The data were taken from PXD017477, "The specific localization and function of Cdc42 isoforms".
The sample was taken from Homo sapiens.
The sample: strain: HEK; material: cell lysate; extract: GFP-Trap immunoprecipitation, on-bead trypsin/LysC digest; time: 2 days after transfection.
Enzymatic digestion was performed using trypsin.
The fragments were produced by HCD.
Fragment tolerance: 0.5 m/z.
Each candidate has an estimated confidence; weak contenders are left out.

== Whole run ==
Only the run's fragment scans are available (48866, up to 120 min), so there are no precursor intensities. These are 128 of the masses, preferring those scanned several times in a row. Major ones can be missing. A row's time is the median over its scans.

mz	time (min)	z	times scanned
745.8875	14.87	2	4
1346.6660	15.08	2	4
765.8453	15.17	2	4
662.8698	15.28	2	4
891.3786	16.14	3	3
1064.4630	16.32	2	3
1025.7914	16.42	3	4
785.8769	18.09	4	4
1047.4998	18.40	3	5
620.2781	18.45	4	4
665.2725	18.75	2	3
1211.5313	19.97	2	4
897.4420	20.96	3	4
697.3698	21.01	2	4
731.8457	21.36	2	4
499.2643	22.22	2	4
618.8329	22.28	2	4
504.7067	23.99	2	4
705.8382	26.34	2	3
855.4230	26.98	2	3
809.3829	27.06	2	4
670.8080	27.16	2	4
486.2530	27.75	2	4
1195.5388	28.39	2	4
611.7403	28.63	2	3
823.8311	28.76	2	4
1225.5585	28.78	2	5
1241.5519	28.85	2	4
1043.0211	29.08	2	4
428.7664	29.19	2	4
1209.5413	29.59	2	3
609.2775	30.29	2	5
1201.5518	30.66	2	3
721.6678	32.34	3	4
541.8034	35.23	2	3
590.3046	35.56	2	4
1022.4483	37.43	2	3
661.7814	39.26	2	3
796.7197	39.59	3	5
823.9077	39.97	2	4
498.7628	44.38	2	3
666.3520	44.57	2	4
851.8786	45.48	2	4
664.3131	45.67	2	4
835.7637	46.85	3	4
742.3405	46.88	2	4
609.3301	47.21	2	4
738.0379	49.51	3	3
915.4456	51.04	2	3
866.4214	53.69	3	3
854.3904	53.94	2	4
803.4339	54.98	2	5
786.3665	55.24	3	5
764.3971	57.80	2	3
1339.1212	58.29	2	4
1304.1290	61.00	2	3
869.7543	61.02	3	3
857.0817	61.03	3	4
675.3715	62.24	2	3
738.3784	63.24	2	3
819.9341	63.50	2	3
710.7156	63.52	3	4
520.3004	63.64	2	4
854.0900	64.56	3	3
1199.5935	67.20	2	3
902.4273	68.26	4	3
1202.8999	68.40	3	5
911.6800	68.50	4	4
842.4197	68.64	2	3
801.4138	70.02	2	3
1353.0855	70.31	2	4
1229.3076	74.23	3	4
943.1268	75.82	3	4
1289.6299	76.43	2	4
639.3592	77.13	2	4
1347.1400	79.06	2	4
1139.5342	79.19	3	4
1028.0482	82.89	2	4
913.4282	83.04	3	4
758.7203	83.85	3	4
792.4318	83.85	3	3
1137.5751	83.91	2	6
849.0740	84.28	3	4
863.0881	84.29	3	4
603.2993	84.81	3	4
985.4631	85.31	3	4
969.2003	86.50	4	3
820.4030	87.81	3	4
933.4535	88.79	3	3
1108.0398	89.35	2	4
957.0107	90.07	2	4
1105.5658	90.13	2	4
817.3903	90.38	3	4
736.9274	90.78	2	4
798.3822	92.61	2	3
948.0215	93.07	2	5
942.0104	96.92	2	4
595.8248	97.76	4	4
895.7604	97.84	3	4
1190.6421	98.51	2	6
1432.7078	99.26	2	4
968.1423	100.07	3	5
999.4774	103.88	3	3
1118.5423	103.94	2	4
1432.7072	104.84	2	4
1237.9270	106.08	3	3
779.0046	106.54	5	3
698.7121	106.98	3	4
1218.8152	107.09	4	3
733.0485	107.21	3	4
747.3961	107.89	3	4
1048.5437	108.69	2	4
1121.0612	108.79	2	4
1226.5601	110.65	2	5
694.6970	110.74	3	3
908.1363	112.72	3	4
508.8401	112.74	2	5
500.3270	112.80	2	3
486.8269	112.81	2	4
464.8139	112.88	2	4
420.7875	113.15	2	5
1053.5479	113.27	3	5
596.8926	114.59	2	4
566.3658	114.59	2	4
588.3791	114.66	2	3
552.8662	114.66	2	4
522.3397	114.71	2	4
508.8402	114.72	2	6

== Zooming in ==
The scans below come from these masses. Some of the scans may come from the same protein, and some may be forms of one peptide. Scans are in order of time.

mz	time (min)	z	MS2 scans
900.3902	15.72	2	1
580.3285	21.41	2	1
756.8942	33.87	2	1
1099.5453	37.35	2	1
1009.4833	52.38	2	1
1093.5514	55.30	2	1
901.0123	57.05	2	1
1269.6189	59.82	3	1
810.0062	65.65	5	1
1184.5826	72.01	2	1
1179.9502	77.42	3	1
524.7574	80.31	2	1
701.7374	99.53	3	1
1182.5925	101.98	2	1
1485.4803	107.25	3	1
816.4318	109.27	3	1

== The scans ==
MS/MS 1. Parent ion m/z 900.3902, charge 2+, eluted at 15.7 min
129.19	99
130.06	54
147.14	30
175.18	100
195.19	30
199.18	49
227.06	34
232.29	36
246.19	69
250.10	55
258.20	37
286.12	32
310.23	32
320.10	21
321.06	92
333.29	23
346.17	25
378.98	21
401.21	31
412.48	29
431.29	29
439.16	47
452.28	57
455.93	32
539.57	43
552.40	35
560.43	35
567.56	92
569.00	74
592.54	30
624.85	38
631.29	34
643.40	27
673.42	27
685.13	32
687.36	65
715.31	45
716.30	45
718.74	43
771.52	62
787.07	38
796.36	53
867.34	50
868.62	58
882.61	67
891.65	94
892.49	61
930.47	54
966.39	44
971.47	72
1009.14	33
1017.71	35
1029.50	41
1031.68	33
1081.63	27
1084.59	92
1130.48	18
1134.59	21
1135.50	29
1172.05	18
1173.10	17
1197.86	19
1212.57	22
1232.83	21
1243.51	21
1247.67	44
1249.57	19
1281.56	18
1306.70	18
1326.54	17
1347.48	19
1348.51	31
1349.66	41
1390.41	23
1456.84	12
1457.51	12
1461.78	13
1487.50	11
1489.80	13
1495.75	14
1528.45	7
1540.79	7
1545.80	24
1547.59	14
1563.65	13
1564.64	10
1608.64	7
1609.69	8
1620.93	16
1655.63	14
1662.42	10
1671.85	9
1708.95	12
Fragment ions: y1 +K = 147.14, y2 +C = 250.10, y3 +A = 321.06, y4 +M = 452.28, y7 +TCD = 771.52, y10 +DVV = 1084.59, y11 +Q = 1212.57, y12 +N = 1326.54, y16 = 1671.85, b9 = 930.47, b10 +V = 1029.50, b11 +T = 1130.48, b13 +CD = 1348.51, y1-H2O = 129.19, b14-H2O = 1461.78, precursor-H2O^2+ = 891.65
Peptide matches:
  KGSSNNQDVVTCDMACK (probable, 90%)

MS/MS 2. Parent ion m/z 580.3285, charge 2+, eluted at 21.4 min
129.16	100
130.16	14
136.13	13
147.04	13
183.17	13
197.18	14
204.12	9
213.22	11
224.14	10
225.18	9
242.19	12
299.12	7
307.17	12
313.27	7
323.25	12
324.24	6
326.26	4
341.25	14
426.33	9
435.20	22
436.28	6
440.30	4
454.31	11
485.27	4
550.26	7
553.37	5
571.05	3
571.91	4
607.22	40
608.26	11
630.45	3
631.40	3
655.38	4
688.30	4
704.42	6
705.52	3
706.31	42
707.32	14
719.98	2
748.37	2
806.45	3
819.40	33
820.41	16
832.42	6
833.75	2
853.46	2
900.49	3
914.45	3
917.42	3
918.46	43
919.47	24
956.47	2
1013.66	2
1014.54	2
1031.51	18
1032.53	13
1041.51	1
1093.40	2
Fragment ions: y1 +K = 147.04, y2 +G = 204.12, y3 +C = 307.17, y5 +GA = 435.20, y6 +D = 550.26, y7 +G = 607.22, y8 +V = 706.31, y9 +I = 819.40, y10 +V = 918.46, y11 +L = 1031.51, b2 +KL = 242.19, b3 +V = 341.25, b4 +I = 454.31, b5 +V = 553.37, b9 = 853.46, b10 +C = 956.47, y1-H2O = 129.16, y8-H2O = 688.30, y10-H2O = 900.49, y11-NH3 = 1014.54, b2-H2O = 224.14, b3-H2O = 323.25, a3 = 313.27, a4 = 426.33, y7 iso1 = 608.26, y8 iso1 = 707.32, y9 iso1 = 820.41, y10 iso1 = 919.47, y11 iso1 = 1032.53
Peptide matches:
  KLVIVGDGACGK (probable, 90%)

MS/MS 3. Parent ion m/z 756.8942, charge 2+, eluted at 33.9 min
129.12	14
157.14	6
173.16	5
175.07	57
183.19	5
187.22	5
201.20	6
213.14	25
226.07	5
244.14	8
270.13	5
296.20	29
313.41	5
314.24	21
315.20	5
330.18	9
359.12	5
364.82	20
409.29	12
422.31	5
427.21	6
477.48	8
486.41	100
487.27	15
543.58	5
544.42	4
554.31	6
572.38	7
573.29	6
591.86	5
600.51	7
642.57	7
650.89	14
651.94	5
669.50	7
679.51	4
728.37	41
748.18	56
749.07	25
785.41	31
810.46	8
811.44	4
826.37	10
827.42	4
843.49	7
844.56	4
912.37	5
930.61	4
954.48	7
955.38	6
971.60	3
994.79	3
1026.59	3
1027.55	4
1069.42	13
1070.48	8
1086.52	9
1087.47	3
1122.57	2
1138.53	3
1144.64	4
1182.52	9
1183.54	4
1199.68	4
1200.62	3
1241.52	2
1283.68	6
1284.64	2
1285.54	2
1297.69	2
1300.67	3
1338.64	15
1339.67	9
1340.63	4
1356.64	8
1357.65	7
Fragment ions: y1 +R = 175.07, y5 = 728.37, y6 +D = 843.49, y6^2+ = 422.31, y7 +K = 971.60, y7^2+ = 486.41, y8 +D = 1086.52, y9 +L = 1199.68, y10 +T = 1300.67, y10^2+ = 650.89, b2 +[Acetyl]-AV = 213.14, b3 +T = 314.24, b4 +L = 427.21, b7 +DKD = 785.41, b10 +AYY = 1182.52, b11 +R = 1338.64, y1-H2O = 157.14, y6-NH3 = 826.37, y7-NH3 = 954.48, y7-H2O^2+ = 477.48, y8-NH3 = 1069.42, y10-NH3 = 1283.68, b3-H2O = 296.20, b4-H2O = 409.29, precursor-H2O^2+ = 748.18, y6-NH3 iso1 = 827.42, y6 iso1 = 844.56, y8-NH3 iso1 = 1070.48, y8 iso1 = 1087.47, b10 iso1 = 1183.54, y9 iso1 = 1200.62, y10-NH3 iso1 = 1284.64, b11 iso1 = 1339.67
Peptide matches:
  [Acetyl]-AVTLDKDAYYRR (confident, 99%)

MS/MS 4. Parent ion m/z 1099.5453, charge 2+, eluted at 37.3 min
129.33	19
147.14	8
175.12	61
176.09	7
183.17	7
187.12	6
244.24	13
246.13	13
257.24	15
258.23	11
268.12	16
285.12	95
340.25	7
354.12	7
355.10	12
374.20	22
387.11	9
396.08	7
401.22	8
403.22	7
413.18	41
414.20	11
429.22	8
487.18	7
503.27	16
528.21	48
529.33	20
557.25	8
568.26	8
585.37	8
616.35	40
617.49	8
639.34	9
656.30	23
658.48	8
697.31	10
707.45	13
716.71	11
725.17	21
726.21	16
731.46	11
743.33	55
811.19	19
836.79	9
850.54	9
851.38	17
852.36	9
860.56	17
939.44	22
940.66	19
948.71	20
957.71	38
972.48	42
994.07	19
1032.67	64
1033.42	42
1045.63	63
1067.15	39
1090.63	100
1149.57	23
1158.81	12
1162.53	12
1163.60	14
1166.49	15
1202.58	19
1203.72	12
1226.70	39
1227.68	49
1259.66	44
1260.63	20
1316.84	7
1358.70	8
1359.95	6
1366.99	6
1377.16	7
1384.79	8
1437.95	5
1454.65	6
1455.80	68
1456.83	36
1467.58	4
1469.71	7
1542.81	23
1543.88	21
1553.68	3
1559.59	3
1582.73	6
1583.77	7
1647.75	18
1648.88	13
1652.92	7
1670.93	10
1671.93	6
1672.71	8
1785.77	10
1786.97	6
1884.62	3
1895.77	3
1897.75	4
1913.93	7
Fragment ions: y1 +R = 175.12, y2 +A = 246.13, y3 +K = 374.20, y4 +E = 503.27, y5 +I = 616.35, y6 +D = 731.46, y7 +E = 860.56, y9 +TA = 1032.67, y11 +GL = 1202.58, y12 +G = 1259.66, y13 +V = 1358.70, y14 +P = 1455.80, y15 +S = 1542.81, y16 +Q = 1670.93, y17 +D = 1785.77, y18 +Q = 1913.93, y18^2+ = 957.71, b2 +FH = 285.12, b3 +Q = 413.18, b4 +D = 528.21, b5 +Q = 656.30, b6 +S = 743.33, b8 +PV = 939.44, b11 +GGL = 1166.49, b14 +TAE = 1467.58, b15 +D = 1582.73, y16-H2O = 1652.92, y18-H2O^2+ = 948.71, b2-NH3 = 268.12, b3-NH3 = 396.08, b5-NH3 = 639.34, b11-NH3 = 1149.57, a2 = 257.24, precursor-H2O^2+ = 1090.63, b3 iso1 = 414.20, b4 iso1 = 529.33, y5 iso1 = 617.49, y11 iso1 = 1203.72, y12 iso1 = 1260.63, y14 iso1 = 1456.83, y15 iso1 = 1543.88, b15 iso1 = 1583.77, y16 iso1 = 1671.93, y17 iso1 = 1786.97
Peptide matches:
  FHQDQSPVGGLTAEDIEKAR (confident, 99%)

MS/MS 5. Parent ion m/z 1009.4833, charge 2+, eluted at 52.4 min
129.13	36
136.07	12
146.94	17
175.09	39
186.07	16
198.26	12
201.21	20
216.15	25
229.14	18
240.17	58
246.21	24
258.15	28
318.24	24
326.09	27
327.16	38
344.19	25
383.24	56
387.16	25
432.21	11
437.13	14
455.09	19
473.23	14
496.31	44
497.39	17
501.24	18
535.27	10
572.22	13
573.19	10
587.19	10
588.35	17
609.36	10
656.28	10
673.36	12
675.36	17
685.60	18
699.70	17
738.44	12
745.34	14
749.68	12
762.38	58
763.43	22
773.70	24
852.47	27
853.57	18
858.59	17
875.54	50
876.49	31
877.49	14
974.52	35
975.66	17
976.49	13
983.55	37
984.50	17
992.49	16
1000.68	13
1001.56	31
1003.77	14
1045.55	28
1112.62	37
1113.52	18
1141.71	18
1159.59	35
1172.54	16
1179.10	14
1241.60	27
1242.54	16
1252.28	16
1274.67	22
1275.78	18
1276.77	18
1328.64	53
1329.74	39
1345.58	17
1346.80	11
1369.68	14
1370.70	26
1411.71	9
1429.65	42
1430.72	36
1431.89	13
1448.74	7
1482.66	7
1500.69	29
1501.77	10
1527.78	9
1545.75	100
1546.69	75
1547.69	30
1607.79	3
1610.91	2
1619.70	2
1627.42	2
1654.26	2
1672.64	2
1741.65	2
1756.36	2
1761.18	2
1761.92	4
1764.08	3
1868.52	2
Fragment ions: y1 +R = 175.09, y2 +A = 246.21, y6 = 588.35, y7 +S = 675.36, y8 +S = 762.38, y9 +L = 875.54, y10 +V = 974.52, y11 +A = 1045.55, y12 +N = 1159.59, y13 +D = 1274.67, y14 +A = 1345.58, y15 +C = 1448.74, y16 +P = 1545.75, b2 +EQ = 258.15, b4 +SQ = 473.23, y2-NH3 = 229.14, y8-NH3 = 745.34, y14-NH3 = 1328.64, y16-H2O = 1527.78, b2-H2O = 240.17, b3-H2O = 327.16, b4-H2O = 455.09, b6-NH3 = 656.28, b6 or y14^2+ = 673.36, precursor-H2O^2+ = 1000.68, y8 iso1 = 763.43, y9 iso1 = 876.49, y10 iso1 = 975.66, y13 iso1 = 1275.78, y14-NH3 iso1 = 1329.74, y16 iso1 = 1546.69
Peptide matches:
  EQSQPCADNAVLSSGLTAAR (probable, 90%)

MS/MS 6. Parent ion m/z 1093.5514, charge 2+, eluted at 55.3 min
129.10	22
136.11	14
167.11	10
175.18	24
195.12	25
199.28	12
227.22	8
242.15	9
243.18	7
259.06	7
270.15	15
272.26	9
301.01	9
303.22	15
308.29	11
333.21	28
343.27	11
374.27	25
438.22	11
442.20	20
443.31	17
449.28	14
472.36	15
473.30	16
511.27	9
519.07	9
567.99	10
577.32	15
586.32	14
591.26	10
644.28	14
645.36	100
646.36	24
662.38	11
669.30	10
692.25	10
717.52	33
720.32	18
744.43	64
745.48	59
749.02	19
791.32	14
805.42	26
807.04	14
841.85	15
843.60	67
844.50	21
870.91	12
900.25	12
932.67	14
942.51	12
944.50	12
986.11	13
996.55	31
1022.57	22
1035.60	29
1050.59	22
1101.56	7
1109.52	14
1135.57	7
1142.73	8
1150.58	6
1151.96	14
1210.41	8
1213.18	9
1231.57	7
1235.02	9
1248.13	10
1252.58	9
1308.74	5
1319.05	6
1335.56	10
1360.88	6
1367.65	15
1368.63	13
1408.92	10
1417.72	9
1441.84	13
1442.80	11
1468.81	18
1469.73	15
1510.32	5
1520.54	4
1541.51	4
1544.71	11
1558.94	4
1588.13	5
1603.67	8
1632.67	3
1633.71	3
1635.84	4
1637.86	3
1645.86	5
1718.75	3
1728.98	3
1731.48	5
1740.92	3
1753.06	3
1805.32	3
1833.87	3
Fragment ions: y2 +WK = 333.21, y4 +ML = 577.32, y11 = 1441.84, y13 +GH = 1635.84, y16^2+ +LEN = 996.55, b2 +GH = 195.12, b3 +L = 308.29, b11 = 1231.57, b13^2+ +HQ = 749.02, b14^2+ +L = 805.42, b15 +M = 1740.92, y1-H2O = 129.10, b6-NH3 = 591.26, a2 = 167.11, a7 = 717.52, y11 iso1 = 1442.80
Peptide matches:
  GHLENGHPELFHQLMLWK (confident, 98%)

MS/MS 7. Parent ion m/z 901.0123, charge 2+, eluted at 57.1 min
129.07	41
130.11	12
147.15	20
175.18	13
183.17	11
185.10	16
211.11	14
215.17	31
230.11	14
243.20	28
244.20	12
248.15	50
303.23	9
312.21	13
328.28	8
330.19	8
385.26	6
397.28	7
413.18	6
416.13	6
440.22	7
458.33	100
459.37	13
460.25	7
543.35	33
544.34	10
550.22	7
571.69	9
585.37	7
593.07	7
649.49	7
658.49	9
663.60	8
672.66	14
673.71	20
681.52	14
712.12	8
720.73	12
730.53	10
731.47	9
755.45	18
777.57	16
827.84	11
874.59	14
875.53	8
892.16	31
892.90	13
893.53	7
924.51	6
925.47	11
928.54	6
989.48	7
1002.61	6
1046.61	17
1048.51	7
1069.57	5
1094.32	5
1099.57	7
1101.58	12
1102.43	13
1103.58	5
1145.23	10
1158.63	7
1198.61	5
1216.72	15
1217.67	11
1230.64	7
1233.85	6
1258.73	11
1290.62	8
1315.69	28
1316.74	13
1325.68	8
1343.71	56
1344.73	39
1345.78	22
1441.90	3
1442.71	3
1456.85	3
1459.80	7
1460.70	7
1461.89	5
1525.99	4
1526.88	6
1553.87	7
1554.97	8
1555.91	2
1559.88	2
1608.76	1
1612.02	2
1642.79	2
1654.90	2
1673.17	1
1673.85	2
Fragment ions: y1 +K = 147.15, y2 +T = 248.15, y4 +PI = 458.33, y7 +RFI = 874.59, y8 +D = 989.48, y10 +NI = 1216.72, y12 +DK = 1459.80, y12^2+ = 730.53, b2 +EL = 243.20, b5 +VDK = 585.37, b10 = 1230.64, b11 +I = 1343.71, b13 +PI = 1553.87, b13^2+ = 777.57, b14 +T = 1654.90, y1-H2O = 129.07, y2-H2O = 230.11, y10-H2O = 1198.61, y12-H2O = 1441.90, b11-H2O = 1325.68, a2 = 215.17, precursor-H2O^2+ = 892.16, y4 iso1 = 459.37, y7 iso1 = 875.53, y10 iso1 = 1217.67, y12 iso1 = 1460.70, b13 iso1 = 1554.97
Peptide matches:
  ELVDKNIDRFIPITK (confident, 99%)

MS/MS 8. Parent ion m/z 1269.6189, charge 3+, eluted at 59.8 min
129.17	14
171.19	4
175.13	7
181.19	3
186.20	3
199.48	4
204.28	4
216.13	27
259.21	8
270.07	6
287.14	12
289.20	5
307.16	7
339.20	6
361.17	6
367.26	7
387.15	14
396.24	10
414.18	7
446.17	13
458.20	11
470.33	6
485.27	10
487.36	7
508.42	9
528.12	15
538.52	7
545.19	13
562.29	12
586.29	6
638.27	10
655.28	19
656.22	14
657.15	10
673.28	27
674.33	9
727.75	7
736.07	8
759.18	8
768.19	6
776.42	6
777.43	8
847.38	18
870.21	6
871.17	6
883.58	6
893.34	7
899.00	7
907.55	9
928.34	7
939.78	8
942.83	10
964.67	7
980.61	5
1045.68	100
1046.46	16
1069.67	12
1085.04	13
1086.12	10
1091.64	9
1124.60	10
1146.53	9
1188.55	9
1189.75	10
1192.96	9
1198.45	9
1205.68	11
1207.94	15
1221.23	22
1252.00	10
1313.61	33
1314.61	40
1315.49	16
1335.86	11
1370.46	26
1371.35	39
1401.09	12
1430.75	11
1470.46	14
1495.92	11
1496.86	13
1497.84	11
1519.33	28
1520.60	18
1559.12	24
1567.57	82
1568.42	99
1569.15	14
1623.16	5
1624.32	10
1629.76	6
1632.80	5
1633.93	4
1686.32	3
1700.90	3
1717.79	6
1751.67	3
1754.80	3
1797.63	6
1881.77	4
Fragment ions: y1 +R = 175.13, y4 +PSS = 446.17, y18^2+ = 899.00, y19^2+ +M = 964.67, y24^2+ = 1192.96, y27^2+ +GQG = 1314.61, y31^2+ = 1519.33, y32^2+ +P = 1567.57, y32^3+ = 1045.68, b2 +SQ = 216.13, b3 +A = 287.14, b6 +SGN = 545.19, b7 +Q = 673.28, b19^2+ = 883.58, y11-H2O = 1146.53, b3-NH3 = 270.07, b5-NH3 = 414.18, b6-NH3 = 528.12, b7-H2O = 655.28, a3 = 259.21, b7 iso1 = 674.33
Peptide matches:
  SQASGNQPPSILGQGGSAQNMGPRPGAPSQ[Deamidated]GLFGQPSSR (unlikely, 20%)
  SQASGNQPPSILGQGGSAQNMGPRPGAPSQGLFGQ[Deamidated]PSSR (unlikely, 10%)
  SQASGNQPPSILGQGGSAQNMGPRPGAPSQGLFGQPSSR at M+1 (unlikely, 5%)
  something unlisted (likely, 65%)

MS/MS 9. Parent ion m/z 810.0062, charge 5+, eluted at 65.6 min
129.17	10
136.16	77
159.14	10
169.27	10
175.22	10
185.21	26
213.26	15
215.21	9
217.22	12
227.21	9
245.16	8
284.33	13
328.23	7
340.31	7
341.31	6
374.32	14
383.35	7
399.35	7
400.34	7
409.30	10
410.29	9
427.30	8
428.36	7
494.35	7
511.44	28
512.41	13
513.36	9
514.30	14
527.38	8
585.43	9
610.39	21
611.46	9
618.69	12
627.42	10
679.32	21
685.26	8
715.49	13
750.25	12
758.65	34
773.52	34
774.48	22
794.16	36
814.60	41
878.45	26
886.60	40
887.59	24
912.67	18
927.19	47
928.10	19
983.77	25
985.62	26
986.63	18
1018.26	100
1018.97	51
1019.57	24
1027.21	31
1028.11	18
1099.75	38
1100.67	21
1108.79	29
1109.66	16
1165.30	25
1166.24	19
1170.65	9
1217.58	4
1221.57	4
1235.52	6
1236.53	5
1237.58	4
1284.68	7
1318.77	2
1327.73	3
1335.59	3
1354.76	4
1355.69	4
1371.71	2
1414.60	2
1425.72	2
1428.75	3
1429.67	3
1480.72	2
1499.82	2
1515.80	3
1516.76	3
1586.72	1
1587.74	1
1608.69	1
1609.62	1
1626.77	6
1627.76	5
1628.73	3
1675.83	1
Fragment ions: y3 +NLK = 374.32, y4 +H = 511.44, y6 +YV = 773.52, y7 +I = 886.60, y8 +V = 985.62, y10 +NA = 1170.65, y11 +N = 1284.68, y12 +S = 1371.71, y13 +G = 1428.75, y14 +S = 1515.80, y14^2+ = 758.65, y15^2+ +A = 794.16, b2 +LV = 213.26, b4 +NT = 428.36, b7 +ISW = 814.60, b10 +HHE = 1217.58, b11 +H = 1354.76, b13^2+ +GS = 750.25, b14 +Q = 1626.77, b16^2+ +PE = 927.19, b17^2+ +L = 983.77, b18^2+ +S = 1027.21, b18^3+ = 685.26, b19^2+ +Y = 1108.79, b20^2+ +L = 1165.30, y1-H2O = 129.17, y4-NH3 = 494.35, b18-H2O^2+ = 1018.26, b19-H2O^2+ = 1099.75, b21-H2O^2+ = 1221.57, b26-H2O^2+ = 1429.67, a2 = 185.21, a4 = 400.34, y5 or b6-H2O = 610.39, imm Y = 136.16, imm W = 159.14, y4 iso1 = 512.41, y7 iso1 = 887.59, y8 iso1 = 986.63, b11 iso1 = 1355.69, y14 iso1 = 1516.76, b14 iso1 = 1627.76
Peptide matches:
  LVNTISWHHEHGSQPELSYLMASGSNNAVIYVHNLK (confident, 99%)

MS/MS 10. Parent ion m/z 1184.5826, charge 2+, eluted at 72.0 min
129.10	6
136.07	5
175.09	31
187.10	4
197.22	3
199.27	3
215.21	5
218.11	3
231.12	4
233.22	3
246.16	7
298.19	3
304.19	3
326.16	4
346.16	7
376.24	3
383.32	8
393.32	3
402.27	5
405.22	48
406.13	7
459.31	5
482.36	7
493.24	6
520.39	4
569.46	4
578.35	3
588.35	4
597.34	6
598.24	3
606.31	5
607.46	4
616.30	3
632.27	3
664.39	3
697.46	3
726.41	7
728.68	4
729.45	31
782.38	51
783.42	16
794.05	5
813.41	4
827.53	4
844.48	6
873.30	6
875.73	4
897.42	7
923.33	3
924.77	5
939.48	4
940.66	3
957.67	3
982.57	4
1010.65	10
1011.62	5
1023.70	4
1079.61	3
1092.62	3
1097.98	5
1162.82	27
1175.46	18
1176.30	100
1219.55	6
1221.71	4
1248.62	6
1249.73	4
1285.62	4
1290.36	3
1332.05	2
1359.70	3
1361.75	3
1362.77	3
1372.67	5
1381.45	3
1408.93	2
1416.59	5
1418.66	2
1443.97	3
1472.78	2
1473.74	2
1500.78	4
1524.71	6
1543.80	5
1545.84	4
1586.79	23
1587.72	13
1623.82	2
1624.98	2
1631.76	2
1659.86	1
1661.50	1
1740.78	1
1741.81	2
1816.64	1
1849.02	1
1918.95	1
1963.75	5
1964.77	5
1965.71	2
Fragment ions: y1 +R = 175.09, y2 +E = 304.19, y3 +T = 405.22, y4 +D = 520.39, y6 +YV = 782.38, y7 +D = 897.42, y8 +L = 1010.65, y10 +TH = 1248.62, y11 +L = 1361.75, y12 +Y = 1524.71, y13 +V = 1623.82, b2 +NM = 246.16, b3 +R = 402.27, b5 +ET = 632.27, b7 +LV = 844.48, b10 +YLT = 1221.71, b13 +HLD = 1586.79, b15 +YV = 1849.02, b7-NH3 = 827.53, a2 = 218.11, a9 = 1092.62, precursor-H2O^2+ = 1175.46, imm Y = 136.07, y3 iso1 = 406.13, y6 iso1 = 783.42, y8 iso1 = 1011.62, y10 iso1 = 1249.73, y11 iso1 = 1362.77, b13 iso1 = 1587.72, y13 iso1 = 1624.98
Peptide matches:
  NMRETLVYLTHLDYVDTER (confident, 99%)

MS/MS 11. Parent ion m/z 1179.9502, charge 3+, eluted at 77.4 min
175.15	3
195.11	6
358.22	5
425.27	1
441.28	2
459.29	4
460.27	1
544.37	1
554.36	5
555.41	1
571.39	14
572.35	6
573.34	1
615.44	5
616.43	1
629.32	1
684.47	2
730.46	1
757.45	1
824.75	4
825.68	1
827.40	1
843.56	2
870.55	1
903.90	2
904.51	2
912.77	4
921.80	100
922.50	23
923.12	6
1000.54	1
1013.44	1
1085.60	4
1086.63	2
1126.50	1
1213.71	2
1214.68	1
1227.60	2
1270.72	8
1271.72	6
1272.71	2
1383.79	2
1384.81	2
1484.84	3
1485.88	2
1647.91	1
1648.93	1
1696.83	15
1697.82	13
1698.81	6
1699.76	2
Fragment ions: -
Peptide matches: no reliable match

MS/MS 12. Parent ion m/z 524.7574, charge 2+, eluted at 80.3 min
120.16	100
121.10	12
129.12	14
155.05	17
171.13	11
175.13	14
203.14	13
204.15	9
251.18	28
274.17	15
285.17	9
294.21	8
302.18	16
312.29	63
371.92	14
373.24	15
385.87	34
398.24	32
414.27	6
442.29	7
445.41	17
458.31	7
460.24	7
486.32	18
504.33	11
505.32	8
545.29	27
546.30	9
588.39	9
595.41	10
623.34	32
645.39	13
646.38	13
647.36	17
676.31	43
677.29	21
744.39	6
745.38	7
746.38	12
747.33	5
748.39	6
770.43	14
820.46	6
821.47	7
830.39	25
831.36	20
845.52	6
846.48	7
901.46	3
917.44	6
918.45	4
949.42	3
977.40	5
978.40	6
Fragment ions: y5 = 646.38, y8 +CVT = 949.42, b2 +VC = 203.14, b3 +V = 302.18, b7 = 745.38, a3 = 274.17, a6 = 588.39, y1 or a2 = 175.13
Peptide matches:
  VCVTNVEER (probable, 90%)

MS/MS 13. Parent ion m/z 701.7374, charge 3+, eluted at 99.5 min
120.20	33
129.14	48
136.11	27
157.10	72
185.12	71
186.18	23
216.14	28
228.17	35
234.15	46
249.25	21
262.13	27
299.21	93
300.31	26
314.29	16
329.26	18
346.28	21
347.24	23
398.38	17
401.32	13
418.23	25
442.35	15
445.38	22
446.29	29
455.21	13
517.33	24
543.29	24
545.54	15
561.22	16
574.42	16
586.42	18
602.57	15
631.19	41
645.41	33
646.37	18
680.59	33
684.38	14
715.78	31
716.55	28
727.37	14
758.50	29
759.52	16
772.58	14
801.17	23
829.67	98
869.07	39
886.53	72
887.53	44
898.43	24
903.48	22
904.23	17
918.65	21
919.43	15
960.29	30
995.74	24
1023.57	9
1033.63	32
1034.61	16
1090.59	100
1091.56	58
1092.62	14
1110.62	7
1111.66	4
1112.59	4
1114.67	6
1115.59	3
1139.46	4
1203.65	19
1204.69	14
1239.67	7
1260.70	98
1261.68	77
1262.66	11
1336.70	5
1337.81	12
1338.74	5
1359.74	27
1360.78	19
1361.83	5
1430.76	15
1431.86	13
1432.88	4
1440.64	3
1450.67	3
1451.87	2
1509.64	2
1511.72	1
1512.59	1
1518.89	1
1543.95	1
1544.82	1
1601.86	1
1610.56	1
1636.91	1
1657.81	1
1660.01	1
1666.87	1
Fragment ions: y3 +AKK = 346.28, y4 +V = 445.38, y5 +E = 574.42, y6 +A = 645.41, y7 +L = 758.50, y9 +GA = 886.53, y10 +F = 1033.63, y10^2+ = 517.33, y11 +G = 1090.59, y12 +L = 1203.65, y12^2+ = 602.57, y13 +G = 1260.70, y13^2+ = 631.19, y14 +V = 1359.74, y14^2+ = 680.59, y15 +A = 1430.76, y15^2+ = 715.78, y16 +L = 1543.95, y16^2+ = 772.58, y17^2+ +G = 801.17, y19^2+ +FG = 903.48, y20^2+ +N = 960.29, y21^2+ +A = 995.74, b2 +LA = 185.12, b3 +N = 299.21, b4 +F = 446.29, y1-H2O = 129.14, y3-NH3 = 329.26, b6-NH3 = 543.29, b8-NH3 = 727.37, a2 = 157.10, a4 = 418.23, y18^2+ or y8 = 829.67, imm F = 120.20, y6 iso1 = 646.37, y7 iso1 = 759.52, y9 iso1 = 887.53, y10 iso1 = 1034.61, y11 iso1 = 1091.56, y12 iso1 = 1204.69, y13 iso1 = 1261.68, y14 iso1 = 1360.78, y15 iso1 = 1431.86, y16 iso1 = 1544.82
Peptide matches:
  LANFGGLAVGLGFGALAEVAKK (confident, 99%)

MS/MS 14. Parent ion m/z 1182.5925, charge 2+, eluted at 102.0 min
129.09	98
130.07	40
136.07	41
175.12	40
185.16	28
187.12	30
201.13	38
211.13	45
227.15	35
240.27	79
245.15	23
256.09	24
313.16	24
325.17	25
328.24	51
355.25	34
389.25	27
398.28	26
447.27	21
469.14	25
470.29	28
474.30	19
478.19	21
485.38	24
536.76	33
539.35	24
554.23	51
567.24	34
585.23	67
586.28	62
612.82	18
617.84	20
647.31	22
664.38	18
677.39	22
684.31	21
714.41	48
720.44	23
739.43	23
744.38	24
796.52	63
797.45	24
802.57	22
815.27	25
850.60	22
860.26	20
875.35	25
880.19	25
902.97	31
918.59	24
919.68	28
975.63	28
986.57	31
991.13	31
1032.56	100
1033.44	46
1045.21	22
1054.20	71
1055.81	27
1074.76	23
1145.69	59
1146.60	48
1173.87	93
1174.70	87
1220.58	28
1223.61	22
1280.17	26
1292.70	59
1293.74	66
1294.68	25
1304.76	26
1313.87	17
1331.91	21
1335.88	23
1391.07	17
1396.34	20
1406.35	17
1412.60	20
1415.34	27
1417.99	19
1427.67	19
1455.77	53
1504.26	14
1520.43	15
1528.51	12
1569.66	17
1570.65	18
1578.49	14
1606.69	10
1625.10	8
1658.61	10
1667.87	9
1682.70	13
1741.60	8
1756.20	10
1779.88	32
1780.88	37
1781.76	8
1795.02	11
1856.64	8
Fragment ions: y1 +R = 175.12, y8 = 744.38, y10 +CA = 918.59, y11 +G = 975.63, y12 +G = 1032.56, y13 +L = 1145.69, y14 +F = 1292.70, y15 +Y = 1455.77, y16 +N = 1569.66, y18 +PL = 1779.88, y21^2+ +PDD = 1054.20, b3 +EKP = 355.25, b4 +D = 470.29, b5 +D = 585.23, y4-H2O = 398.28, y21-H2O^2+ = 1045.21, b5-H2O = 567.24, b6-H2O = 664.38, precursor-H2O^2+ = 1173.87, imm Y = 136.07, y12 iso1 = 1033.44, y13 iso1 = 1146.60, y16 iso1 = 1570.65, y18 iso1 = 1780.88
Peptide matches:
  EKPDDPLNYFLGGCAGGLTLGAR (probable, 90%)

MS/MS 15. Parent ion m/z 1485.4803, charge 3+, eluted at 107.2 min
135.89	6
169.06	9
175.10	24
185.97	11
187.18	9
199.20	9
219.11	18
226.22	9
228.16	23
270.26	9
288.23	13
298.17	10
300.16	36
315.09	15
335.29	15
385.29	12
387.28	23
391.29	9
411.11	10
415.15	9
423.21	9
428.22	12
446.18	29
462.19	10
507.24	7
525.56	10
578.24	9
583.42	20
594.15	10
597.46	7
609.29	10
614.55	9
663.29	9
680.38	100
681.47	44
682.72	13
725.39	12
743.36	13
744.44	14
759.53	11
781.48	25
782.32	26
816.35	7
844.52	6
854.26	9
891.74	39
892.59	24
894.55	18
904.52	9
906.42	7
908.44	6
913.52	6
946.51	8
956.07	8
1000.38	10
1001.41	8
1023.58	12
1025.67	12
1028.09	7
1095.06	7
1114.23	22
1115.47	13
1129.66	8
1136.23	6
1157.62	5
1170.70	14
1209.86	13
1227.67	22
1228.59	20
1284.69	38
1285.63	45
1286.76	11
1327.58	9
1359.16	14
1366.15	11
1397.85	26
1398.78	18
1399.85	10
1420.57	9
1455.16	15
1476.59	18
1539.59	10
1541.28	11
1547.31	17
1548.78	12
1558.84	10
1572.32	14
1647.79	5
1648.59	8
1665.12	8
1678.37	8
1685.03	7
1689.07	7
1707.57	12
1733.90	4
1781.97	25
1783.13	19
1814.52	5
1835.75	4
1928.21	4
Fragment ions: -
Peptide matches: no reliable match

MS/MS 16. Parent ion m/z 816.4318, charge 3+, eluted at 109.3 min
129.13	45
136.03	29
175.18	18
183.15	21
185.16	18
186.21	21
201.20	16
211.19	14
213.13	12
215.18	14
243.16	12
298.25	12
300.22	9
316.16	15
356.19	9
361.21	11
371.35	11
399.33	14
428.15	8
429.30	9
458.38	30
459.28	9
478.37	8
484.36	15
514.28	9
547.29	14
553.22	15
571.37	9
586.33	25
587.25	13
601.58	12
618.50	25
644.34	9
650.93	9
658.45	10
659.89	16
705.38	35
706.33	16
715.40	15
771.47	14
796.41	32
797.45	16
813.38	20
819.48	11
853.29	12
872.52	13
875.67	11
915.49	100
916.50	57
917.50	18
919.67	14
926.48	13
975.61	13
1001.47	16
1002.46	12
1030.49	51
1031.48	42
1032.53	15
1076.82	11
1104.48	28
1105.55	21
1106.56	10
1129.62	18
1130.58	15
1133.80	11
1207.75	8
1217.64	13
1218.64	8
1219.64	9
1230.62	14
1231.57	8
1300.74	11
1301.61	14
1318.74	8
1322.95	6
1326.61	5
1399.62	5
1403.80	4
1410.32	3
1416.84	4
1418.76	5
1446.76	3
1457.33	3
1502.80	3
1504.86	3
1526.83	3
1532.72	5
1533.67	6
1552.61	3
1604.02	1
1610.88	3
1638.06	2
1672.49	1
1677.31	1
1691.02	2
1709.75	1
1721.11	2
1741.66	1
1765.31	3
Fragment ions: y1 +R = 175.18, y2 +W = 361.21, y4 +SV = 547.29, y5 +A = 618.50, y6 +S = 705.38, y8 +PL = 915.49, y8^2+ = 458.38, y9 +D = 1030.49, y10 +V = 1129.62, y11 +T = 1230.62, y13 +CL = 1446.76, b3 +KEL = 371.35, b3^2+ = 186.21, b4 +L = 484.36, b5 +S = 571.37, b6 +S = 658.45, b7 +L = 771.47, b8 +T = 872.52, b9 +E = 1001.47, b10 +C = 1104.48, b11 +L = 1217.64, b12 +T = 1318.74, b12^2+ = 659.89, b14 +VD = 1532.72, y12-NH3 = 1326.61, b12-H2O = 1300.74, b12-H2O^2+ = 650.93, b13-H2O = 1399.62, b5-H2O or b10^2+ = 553.22, y6 iso1 = 706.33, y8 iso1 = 916.50, b9 iso1 = 1002.46, y9 iso1 = 1031.48, b10 iso1 = 1105.55, y10 iso1 = 1130.58, b11 iso1 = 1218.64, y11 iso1 = 1231.57
Peptide matches:
  KELLSSLTECLTVDPLSASVWR (probable, 90%)

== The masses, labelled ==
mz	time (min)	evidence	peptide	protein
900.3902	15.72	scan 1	KGSSNNQDVVTCDMACK	TMEM214
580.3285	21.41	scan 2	KLVIVGDGACGK	RHOA (or a close relative)
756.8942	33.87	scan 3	[Acetyl]-AVTLDKDAYYRR	SUPT16H
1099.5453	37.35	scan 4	FHQDQSPVGGLTAEDIEKAR	COQ8A
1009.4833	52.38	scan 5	EQSQPCADNAVLSSGLTAAR	CSNK2A2
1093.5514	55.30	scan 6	GHLENGHPELFHQLMLWK	GEMIN5
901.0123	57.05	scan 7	ELVDKNIDRFIPITK	YIF1B
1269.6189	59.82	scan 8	SQASGNQPPSILGQGGSAQNMGPRPGAPSQ[Deamidated]GLFGQPSSR (only a guess)	NCOA5, if the peptide is right
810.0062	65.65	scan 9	LVNTISWHHEHGSQPELSYLMASGSNNAVIYVHNLK	GEMIN5
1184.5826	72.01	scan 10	NMRETLVYLTHLDYVDTER	XPO1
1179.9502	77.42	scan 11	unknown	-
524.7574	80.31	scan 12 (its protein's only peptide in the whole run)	VCVTNVEER	ARHGAP29 (rests on one peptide)
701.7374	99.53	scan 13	LANFGGLAVGLGFGALAEVAKK	COQ8A
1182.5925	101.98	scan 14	EKPDDPLNYFLGGCAGGLTLGAR	NDUFA11
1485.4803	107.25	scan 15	unknown	-
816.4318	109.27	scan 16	KELLSSLTECLTVDPLSASVWR	TMEM214

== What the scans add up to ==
- Scans 1 and 16: 2 peptides of Transmembrane protein 214 (TMEM214, Q6NUQ4). These scans cover residues 383-404 and 453-469 of its 689 residues.
- Scans 4 and 13: 2 peptides of Atypical kinase COQ8A, mitochondrial (COQ8A, Q8NI60). These scans cover residues 163-182 and 214-235 of its 647 residues.
- Scans 6 and 9: 2 peptides of Gem-associated protein 5 (GEMIN5, Q8TEQ6). These scans cover residues 580-615 and 912-929 of its 1508 residues.